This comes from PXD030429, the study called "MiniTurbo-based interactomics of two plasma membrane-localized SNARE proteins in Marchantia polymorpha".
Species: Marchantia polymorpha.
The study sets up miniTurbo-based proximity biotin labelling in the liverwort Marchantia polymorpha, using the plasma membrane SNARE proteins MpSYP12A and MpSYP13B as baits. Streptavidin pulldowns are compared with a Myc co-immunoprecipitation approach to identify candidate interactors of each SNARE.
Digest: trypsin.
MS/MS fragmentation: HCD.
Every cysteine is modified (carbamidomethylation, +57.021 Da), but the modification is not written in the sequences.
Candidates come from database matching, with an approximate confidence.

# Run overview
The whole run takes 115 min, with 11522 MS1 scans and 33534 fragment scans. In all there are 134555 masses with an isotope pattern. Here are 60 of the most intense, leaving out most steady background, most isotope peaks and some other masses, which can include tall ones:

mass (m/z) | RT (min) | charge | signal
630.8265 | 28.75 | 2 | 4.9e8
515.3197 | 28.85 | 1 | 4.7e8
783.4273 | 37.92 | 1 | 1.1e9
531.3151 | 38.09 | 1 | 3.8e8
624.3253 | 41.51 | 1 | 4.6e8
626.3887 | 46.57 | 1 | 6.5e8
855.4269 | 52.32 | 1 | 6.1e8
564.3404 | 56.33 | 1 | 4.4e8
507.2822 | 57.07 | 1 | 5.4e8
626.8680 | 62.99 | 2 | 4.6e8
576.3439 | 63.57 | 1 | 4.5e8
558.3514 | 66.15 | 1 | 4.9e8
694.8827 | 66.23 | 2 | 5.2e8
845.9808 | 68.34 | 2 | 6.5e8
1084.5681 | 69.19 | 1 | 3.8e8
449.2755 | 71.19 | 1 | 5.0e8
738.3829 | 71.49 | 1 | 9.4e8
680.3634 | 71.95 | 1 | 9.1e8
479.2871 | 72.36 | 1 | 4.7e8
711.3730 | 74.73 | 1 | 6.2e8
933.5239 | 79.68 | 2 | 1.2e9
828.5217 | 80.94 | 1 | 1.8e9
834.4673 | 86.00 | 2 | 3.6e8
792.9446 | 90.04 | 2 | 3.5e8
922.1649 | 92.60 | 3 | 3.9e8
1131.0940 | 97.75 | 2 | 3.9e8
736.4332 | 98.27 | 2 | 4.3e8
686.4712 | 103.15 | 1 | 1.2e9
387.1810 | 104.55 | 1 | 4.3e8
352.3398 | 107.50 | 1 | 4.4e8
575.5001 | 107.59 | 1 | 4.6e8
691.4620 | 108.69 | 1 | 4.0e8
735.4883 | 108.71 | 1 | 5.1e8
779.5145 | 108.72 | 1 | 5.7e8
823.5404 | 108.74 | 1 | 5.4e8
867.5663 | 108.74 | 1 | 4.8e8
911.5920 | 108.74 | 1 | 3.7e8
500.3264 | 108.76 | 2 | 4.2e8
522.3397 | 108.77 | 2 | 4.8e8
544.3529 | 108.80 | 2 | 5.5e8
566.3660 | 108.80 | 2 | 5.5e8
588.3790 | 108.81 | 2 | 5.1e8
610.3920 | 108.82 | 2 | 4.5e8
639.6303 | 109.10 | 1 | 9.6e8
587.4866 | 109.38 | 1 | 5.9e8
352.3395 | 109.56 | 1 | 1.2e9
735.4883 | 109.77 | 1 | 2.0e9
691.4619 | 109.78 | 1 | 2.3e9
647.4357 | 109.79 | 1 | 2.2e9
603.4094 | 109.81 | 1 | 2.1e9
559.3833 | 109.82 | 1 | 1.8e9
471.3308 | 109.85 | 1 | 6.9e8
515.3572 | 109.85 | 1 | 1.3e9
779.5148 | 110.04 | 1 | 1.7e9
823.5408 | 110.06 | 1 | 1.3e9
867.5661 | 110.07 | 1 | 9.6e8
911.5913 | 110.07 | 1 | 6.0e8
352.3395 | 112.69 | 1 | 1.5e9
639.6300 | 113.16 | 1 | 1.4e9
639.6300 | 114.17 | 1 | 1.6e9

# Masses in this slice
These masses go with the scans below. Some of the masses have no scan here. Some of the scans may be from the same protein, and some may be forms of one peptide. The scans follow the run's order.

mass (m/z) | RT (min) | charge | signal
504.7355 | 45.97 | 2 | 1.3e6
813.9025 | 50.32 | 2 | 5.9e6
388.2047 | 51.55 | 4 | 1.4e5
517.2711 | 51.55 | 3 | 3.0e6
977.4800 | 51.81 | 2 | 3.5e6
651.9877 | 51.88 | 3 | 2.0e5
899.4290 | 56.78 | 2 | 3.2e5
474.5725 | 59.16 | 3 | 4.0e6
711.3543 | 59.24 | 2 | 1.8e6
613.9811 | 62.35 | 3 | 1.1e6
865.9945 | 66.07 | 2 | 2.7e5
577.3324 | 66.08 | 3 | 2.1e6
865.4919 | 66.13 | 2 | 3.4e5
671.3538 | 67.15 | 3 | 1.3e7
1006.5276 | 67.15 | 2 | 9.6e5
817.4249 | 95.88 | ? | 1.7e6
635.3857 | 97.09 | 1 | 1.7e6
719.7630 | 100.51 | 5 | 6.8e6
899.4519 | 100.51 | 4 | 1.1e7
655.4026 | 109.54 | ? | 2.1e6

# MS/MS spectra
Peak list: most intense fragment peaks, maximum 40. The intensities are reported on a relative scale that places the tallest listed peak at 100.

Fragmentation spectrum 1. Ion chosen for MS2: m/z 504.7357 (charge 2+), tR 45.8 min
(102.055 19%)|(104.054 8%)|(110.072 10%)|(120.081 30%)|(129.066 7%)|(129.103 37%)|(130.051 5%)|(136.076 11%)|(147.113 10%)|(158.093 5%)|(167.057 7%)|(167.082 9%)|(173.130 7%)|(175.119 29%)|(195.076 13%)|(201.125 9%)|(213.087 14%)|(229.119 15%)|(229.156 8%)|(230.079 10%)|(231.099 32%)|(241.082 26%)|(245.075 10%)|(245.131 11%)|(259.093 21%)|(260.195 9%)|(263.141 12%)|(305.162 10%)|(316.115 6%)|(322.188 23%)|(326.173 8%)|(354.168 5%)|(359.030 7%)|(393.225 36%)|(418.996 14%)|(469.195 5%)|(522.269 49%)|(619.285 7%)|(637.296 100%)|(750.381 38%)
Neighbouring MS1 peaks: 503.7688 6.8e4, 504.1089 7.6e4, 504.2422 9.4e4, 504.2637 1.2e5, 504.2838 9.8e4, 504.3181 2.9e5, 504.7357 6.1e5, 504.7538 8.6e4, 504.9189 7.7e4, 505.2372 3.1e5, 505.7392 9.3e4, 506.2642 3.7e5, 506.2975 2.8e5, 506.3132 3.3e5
Candidate sequences: {"EEIDEAFR": "99%"}
Source protein: Peroxisomal membrane protein PEX14 (Mp_7g18230, A0AAF6C111)
Fragment annotation:
175.119  y1
322.188  y2
393.225  y3
522.269  y4
637.296  y5
750.381  y6
259.093  b2
158.093  y1-NH3
305.162  y2-NH3
619.285  y5-H2O
241.082  b2-H2O
354.168  b3-H2O
469.195  b4-H2O
102.055  a1
231.099  a2
201.125  int. ID-CO
229.119  int. ID
245.075  int. DE
316.115  int. DEA
120.081  immonium F

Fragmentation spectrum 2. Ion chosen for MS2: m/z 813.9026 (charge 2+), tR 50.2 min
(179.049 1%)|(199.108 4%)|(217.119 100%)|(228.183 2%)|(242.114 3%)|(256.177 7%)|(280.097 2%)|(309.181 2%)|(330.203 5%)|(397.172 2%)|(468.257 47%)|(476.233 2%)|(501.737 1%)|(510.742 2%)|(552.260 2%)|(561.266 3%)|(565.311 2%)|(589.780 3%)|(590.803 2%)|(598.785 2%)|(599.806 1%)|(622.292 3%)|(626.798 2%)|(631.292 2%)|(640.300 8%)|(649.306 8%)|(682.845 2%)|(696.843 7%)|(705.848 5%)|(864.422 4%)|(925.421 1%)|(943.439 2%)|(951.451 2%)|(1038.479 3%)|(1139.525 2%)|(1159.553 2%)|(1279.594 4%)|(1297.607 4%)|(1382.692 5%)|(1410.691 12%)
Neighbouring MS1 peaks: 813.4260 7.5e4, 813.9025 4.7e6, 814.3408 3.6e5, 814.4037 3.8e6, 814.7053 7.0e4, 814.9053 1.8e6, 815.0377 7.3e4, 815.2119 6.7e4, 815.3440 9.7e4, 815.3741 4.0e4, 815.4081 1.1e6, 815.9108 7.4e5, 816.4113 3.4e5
Candidate sequences: {"RVPDPPSDSSTGTLPT": "99%"}
Source protein: Peroxisomal membrane protein PEX14 (Mp_7g18230, A0AAF6C111)
Fragment annotation:
217.119  y2
330.203  y3
1159.553  y12
256.177  b2
468.257  b4
565.311  b5
864.422  b8
951.451  b9
476.233  b9(2+)
1038.479  b10
1139.525  b11
598.785  b12(2+)
1297.607  b13
649.306  b13(2+)
1410.691  b14
705.848  b14(2+)
199.108  y2-H2O
510.742  b10-H2O(2+)
561.266  b11-H2O(2+)
589.780  b12-H2O(2+)
1279.594  b13-H2O
640.300  b13-H2O(2+)
696.843  b14-H2O(2+)
228.183  a2
1382.692  a14
397.172  int. DPPS

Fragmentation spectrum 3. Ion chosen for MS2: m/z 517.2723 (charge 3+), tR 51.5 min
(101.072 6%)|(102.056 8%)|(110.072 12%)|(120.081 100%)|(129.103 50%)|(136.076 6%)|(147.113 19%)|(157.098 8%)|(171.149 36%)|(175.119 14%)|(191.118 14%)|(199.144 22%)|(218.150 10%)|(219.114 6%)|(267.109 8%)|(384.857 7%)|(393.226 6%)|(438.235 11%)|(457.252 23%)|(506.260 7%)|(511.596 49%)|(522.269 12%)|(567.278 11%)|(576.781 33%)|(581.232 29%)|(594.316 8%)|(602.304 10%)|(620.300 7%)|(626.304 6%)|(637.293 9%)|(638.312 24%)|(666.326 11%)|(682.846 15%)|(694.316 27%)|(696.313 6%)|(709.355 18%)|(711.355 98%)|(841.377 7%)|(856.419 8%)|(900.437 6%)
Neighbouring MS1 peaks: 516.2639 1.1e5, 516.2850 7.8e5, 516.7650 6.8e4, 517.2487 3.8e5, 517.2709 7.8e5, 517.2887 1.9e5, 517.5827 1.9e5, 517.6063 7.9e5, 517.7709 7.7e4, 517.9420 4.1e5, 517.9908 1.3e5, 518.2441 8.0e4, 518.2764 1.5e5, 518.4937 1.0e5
Against scan 1, the neutral mass is about 541.34 Da heavier. Recurring here: that scan's y1, y3, y4 and y5.
Candidate sequences: {"KGLSREEIDEAFR": "99%"}
Source protein: Peroxisomal membrane protein PEX14 (Mp_7g18230, A0AAF6C111)
Fragment annotation:
175.119  y1
393.226  y3
522.269  y4
637.293  y5
626.304  y10(2+)
682.846  y11(2+)
711.355  y12(2+)
506.260  b9-NH3(2+)
511.596  precursor-NH3(3+)
191.118  int. AF-CO
219.114  int. AF
102.056  immonium E
120.081  immonium F
Looks chimeric with: HEQGEIFAAEGYAK, charge 3, m/z 517.25; its peaks: y1 147.113, y2 218.150, b2 267.109, y4 438.235, y5 567.278, b5 581.232, y6 638.312, b6 694.316, y7 709.355, y8 856.419

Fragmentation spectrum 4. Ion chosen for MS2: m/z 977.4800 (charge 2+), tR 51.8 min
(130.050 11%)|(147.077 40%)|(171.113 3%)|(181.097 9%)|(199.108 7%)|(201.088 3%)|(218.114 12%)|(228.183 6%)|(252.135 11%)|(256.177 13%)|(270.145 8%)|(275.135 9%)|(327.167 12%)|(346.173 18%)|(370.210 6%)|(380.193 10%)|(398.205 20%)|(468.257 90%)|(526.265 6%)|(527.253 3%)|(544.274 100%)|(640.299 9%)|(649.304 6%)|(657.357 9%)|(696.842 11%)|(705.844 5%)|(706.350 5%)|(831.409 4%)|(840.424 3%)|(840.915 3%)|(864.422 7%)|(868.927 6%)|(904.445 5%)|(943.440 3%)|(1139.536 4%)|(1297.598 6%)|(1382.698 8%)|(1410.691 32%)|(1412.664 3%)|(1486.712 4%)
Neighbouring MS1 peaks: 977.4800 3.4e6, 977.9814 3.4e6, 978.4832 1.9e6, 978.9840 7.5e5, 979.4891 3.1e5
Compared with scan 2, the neutral mass is about 327.15 Da heavier. Recurring here: that scan's b2, b4, b8, b11, b13, b13(2+), b14 and b14(2+). Moved by the same mass: that scan's y2 to 544.274 (y6 here), y3 to 657.357 (y7 here), y12 to 1486.712 (y16 here).
Candidate sequences: {"RVPDPPSDSSTGTLPTAGAQ": "99%"}
Source protein: Peroxisomal membrane protein PEX14 (Mp_7g18230, A0AAF6C111)
Fragment annotation:
147.077  y1
218.114  y2
275.135  y3
346.173  y4
544.274  y6
657.357  y7
1486.712  y16
256.177  b2
468.257  b4
864.422  b8
1139.536  b11
1297.598  b13
649.304  b13(2+)
1410.691  b14
705.844  b14(2+)
840.424  b17(2+)
868.927  b18(2+)
904.445  b19(2+)
130.050  y1-NH3
201.088  y2-NH3
526.265  y6-H2O
640.299  b13-H2O(2+)
696.842  b14-H2O(2+)
831.409  b17-H2O(2+)
228.183  a2
1382.698  a14
171.113  int. PT-CO
181.097  int. PT-H2O
199.108  int. PT
252.135  int. PTA-H2O
270.145  int. PTA
327.167  int. PTAG
398.205  int. PTAGA
706.350  b14(2+) 13C

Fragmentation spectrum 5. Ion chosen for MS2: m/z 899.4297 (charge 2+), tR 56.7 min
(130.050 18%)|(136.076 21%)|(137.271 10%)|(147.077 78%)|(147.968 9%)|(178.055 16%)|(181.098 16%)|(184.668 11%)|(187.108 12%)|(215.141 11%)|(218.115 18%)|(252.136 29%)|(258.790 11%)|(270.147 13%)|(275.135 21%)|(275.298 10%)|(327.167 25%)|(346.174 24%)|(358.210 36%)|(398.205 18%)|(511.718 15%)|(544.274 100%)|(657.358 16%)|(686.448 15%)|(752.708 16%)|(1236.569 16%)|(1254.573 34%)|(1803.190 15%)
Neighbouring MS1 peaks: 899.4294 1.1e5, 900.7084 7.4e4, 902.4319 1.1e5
Relative to scan 4, this peptide measures about 156.10 Da lighter. Shared peaks include scan 4's y1, y2, y3, y4, y6 and y7. Moved by the same mass: that scan's b14 to 1254.573 (b13 here).
Candidate sequences: {"VPDPPSDSSTGTLPTAGAQ": "90%"}
Source protein: Peroxisomal membrane protein PEX14 (Mp_7g18230, A0AAF6C111)
Fragment annotation:
147.077  y1
218.115  y2
275.135  y3
346.174  y4
544.274  y6
657.358  y7
1254.573  b13
130.050  y1-NH3
1236.569  b13-H2O
215.141  int. TL
252.136  int. PTA-H2O
270.147  int. PTA
327.167  int. PTAG
398.205  int. PTAGA

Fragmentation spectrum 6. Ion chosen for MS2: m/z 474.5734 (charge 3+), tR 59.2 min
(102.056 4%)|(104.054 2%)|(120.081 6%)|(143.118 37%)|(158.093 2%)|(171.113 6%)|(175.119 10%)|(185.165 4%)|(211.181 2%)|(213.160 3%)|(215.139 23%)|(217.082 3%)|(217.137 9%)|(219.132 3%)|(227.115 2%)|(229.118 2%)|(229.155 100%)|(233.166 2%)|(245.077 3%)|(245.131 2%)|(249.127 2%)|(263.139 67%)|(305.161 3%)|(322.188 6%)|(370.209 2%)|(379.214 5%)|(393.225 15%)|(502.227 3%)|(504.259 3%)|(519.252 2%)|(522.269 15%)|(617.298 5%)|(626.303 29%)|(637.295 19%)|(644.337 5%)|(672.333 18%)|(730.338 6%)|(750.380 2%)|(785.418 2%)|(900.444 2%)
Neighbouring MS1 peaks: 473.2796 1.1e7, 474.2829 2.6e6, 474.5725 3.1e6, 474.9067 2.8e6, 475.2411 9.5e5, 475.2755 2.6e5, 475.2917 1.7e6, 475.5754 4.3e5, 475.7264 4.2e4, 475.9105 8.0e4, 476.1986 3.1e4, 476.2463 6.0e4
Against scan 3, the neutral mass is about 128.10 Da lighter. Shared peaks include scan 3's y1, y3, y4, y5 and y10(2+).
Candidate sequences: {"GLSREEIDEAFR": "99%"}
Source protein: Peroxisomal membrane protein PEX14 (Mp_7g18230, A0AAF6C111)
Fragment annotation:
175.119  y1
322.188  y2
393.225  y3
522.269  y4
637.295  y5
750.380  y6
626.303  y10(2+)
171.113  b2
672.333  b6
785.418  b7
900.444  b8
158.093  y1-NH3
305.161  y2-NH3
504.259  y4-H2O
617.298  y10-H2O(2+)
143.118  a2
644.337  a6
217.082  int. DE-CO
229.118  int. ID
245.077  int. DE
502.227  int. SREE
102.056  immonium E
120.081  immonium F

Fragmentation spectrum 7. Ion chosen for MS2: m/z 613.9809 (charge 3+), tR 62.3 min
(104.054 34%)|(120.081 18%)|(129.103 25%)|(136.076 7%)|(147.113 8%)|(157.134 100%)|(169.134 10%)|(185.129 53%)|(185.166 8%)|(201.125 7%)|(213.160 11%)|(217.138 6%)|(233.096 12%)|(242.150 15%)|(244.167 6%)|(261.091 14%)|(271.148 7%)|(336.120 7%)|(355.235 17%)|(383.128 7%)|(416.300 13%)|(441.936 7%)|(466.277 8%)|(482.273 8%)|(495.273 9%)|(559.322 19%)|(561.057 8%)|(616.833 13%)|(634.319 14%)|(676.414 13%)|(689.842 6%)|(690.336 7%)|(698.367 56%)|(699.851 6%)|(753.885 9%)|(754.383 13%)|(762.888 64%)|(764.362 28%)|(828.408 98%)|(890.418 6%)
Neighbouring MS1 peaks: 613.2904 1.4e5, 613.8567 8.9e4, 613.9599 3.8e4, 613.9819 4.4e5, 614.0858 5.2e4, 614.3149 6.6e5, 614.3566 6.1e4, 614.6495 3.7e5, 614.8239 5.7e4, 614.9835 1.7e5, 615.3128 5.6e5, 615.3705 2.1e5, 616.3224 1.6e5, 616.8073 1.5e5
Candidate sequences: unassigned

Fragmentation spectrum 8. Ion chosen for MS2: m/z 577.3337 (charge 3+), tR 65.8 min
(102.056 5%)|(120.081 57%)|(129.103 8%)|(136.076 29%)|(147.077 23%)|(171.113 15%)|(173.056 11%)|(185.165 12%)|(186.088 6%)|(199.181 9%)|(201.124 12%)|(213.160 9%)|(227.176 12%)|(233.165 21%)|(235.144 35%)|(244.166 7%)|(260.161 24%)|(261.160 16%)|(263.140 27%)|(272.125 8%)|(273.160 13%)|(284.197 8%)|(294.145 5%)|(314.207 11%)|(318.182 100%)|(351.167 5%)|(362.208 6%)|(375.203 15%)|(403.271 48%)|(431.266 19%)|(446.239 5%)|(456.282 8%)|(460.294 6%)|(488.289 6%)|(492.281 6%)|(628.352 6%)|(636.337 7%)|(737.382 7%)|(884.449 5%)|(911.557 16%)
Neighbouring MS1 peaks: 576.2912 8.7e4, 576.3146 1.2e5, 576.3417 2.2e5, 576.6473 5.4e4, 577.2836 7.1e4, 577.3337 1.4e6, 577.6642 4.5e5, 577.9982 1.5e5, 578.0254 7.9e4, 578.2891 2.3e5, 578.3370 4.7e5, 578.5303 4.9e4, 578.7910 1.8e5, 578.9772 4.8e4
Candidate sequences: {"YVVLGESAPVETIKPK": "90%"}
Source protein: Peroxisomal membrane protein PEX14 (Mp_7g18230, A0AAF6C111)
Fragment annotation:
244.166  y2
911.557  y8
456.282  y8(2+)
628.352  y12(2+)
263.140  b2
362.208  b3
129.103  y1-H2O
235.144  a2
102.056  immonium E
136.076  immonium Y

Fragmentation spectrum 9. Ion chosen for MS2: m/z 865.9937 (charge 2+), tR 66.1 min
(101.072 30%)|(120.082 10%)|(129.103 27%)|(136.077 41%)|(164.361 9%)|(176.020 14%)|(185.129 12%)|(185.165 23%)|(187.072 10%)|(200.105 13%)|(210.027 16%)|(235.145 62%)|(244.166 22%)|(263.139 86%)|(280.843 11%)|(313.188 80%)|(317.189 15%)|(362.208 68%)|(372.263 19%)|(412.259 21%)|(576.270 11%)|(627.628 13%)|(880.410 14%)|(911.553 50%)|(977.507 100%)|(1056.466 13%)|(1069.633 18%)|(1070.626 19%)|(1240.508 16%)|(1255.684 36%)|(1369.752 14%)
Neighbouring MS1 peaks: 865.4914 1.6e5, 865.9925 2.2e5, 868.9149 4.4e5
Candidate sequences: {"YVVLGESAPVETIKPK via the M+1 peak": "90%"}
Source protein: Peroxisomal membrane protein PEX14 (Mp_7g18230, A0AAF6C111)
Fragment annotation:
244.166  y2
372.263  y3
911.553  y8
1069.633  y10
1255.684  y12
263.139  b2
362.208  b3
129.103  y1-H2O
235.145  a2
187.072  int. GE
136.077  immonium Y

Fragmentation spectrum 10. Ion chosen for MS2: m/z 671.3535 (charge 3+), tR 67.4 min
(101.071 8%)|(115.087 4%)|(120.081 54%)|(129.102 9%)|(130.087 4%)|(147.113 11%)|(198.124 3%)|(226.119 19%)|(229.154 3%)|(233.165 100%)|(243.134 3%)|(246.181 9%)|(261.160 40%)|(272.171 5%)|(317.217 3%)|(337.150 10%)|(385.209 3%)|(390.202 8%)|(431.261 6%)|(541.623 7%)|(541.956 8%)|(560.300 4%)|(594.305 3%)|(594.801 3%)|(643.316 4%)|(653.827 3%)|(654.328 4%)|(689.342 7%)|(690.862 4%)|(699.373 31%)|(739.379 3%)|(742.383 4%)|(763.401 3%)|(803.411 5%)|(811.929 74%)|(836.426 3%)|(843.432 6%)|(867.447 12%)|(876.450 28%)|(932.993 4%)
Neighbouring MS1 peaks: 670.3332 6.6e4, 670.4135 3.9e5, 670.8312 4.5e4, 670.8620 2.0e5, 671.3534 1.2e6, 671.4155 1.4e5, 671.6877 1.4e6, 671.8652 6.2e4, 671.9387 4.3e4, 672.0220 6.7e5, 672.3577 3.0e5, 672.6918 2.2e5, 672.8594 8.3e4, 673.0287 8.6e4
Candidate sequences: {"FIEPQPIREDQVENAVK": "99%"}
Source protein: Peroxisomal membrane protein PEX14 (Mp_7g18230, A0AAF6C111)
Fragment annotation:
147.113  y1
246.181  y2
317.217  y3
431.261  y4
560.300  y5
594.305  y10(2+)
699.373  y12(2+)
763.401  y13(2+)
811.929  y14(2+)
541.623  y14(3+)
876.450  y15(2+)
932.993  y16(2+)
261.160  b2
390.202  b3
129.102  y1-H2O
130.087  y1-NH3
229.154  y2-NH3
690.862  y12-NH3(2+)
803.411  y14-NH3(2+)
867.447  y15-H2O(2+)
233.165  a2
198.124  int. PQ-CO
226.119  int. PQ
243.134  int. IE
739.379  int. PIREDQ
101.071  immonium Q
120.081  immonium F
541.956  y14(3+) 13C
594.801  y10(2+) 13C

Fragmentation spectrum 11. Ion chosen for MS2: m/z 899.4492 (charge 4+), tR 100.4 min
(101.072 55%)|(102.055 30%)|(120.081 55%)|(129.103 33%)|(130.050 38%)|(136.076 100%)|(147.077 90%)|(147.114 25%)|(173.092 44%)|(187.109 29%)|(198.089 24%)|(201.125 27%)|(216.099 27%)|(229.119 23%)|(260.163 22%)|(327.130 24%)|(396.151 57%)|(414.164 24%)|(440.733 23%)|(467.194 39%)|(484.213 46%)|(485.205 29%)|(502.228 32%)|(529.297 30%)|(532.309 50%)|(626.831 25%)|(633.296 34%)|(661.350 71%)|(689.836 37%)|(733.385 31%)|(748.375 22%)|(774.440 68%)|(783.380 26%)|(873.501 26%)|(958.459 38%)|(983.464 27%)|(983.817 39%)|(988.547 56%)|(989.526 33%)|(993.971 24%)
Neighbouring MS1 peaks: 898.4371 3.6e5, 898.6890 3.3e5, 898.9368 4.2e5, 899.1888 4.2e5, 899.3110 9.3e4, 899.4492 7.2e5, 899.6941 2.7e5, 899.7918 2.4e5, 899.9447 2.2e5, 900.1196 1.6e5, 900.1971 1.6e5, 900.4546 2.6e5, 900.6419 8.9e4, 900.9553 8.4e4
Candidate sequences: unknown

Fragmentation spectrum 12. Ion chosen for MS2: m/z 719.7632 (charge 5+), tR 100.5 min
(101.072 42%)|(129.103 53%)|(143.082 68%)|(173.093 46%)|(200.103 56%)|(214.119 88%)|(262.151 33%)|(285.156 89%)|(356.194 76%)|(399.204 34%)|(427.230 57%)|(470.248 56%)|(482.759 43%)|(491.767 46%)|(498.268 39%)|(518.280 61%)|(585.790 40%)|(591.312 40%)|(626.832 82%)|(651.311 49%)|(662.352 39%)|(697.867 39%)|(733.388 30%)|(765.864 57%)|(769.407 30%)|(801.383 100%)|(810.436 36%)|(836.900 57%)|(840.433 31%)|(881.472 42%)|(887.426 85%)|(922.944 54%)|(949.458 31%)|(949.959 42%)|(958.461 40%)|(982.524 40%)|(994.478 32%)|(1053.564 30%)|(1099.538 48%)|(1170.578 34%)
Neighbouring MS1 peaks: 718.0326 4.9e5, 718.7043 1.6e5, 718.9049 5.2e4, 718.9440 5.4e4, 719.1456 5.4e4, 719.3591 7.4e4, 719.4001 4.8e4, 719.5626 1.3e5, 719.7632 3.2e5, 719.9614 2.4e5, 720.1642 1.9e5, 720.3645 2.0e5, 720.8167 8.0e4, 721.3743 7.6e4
Candidate sequences: {"KLNPVEEATAQAAAAAAAAATAATQMAGAMQEIAHSR via the M+1 peak": "99%"}
Source protein: Peroxisomal membrane protein PEX14 (Mp_7g18230, A0AAF6C111)
Fragment annotation:
262.151  y2
470.248  y4
840.433  y7
1099.538  y10
1170.578  y11
585.790  y11(2+)
651.311  y12(2+)
765.864  y14(2+)
801.383  y15(2+)
836.900  y16(2+)
887.426  y17(2+)
922.944  y18(2+)
958.461  y19(2+)
810.436  b7
881.472  b8
982.524  b9
491.767  b9(2+)
1053.564  b10
591.312  b11(2+)
626.832  b12(2+)
662.352  b13(2+)
697.867  b14(2+)
733.388  b15(2+)
949.458  y19-H2O(2+)
949.959  y19-NH3(2+)
482.759  b9-H2O(2+)
518.280  b10-H2O(2+)
143.082  int. AA
173.093  int. AT
200.103  int. AQ
214.119  int. AAA
285.156  int. AAAA
101.072  immonium Q

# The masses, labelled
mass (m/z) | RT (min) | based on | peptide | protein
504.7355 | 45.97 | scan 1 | EEIDEAFR | Peroxisomal membrane protein PEX14 (A0AAF6C111)
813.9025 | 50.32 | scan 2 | RVPDPPSDSSTGTLPT | Peroxisomal membrane protein PEX14 (A0AAF6C111)
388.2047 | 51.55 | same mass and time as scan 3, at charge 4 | KGLSREEIDEAFR | Peroxisomal membrane protein PEX14 (A0AAF6C111)
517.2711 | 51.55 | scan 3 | KGLSREEIDEAFR | Peroxisomal membrane protein PEX14 (A0AAF6C111)
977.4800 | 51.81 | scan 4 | RVPDPPSDSSTGTLPTAGAQ | Peroxisomal membrane protein PEX14 (A0AAF6C111)
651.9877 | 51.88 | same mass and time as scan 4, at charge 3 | RVPDPPSDSSTGTLPTAGAQ | Peroxisomal membrane protein PEX14 (A0AAF6C111)
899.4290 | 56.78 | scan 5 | VPDPPSDSSTGTLPTAGAQ | Peroxisomal membrane protein PEX14 (A0AAF6C111)
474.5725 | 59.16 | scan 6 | GLSREEIDEAFR | Peroxisomal membrane protein PEX14 (A0AAF6C111)
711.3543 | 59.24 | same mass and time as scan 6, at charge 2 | GLSREEIDEAFR | Peroxisomal membrane protein PEX14 (A0AAF6C111)
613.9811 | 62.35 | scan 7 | no label | -
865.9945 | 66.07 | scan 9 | YVVLGESAPVETIKPK via the M+1 peak | Peroxisomal membrane protein PEX14 (A0AAF6C111)
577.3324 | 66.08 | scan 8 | YVVLGESAPVETIKPK | Peroxisomal membrane protein PEX14 (A0AAF6C111)
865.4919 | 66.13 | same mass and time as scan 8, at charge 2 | YVVLGESAPVETIKPK | Peroxisomal membrane protein PEX14 (A0AAF6C111)
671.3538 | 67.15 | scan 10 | FIEPQPIREDQVENAVK | Peroxisomal membrane protein PEX14 (A0AAF6C111)
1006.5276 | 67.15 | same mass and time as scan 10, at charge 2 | FIEPQPIREDQVENAVK | Peroxisomal membrane protein PEX14 (A0AAF6C111)
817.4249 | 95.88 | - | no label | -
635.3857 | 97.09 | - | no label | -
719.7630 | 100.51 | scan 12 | KLNPVEEATAQAAAAAAAAATAATQMAGAMQEIAHSR via the M+1 peak | Peroxisomal membrane protein PEX14 (A0AAF6C111)
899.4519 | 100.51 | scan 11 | no label | -
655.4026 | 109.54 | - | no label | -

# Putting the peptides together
- Scans 1, 2, 3, 4, 5, 6, 8, 9, 10 and 12: 9 peptides of Peroxisomal membrane protein PEX14 (Mp_7g18230, A0AAF6C111). These scans cover residues 43-59, 81-113 and 178-230 of its 610 residues.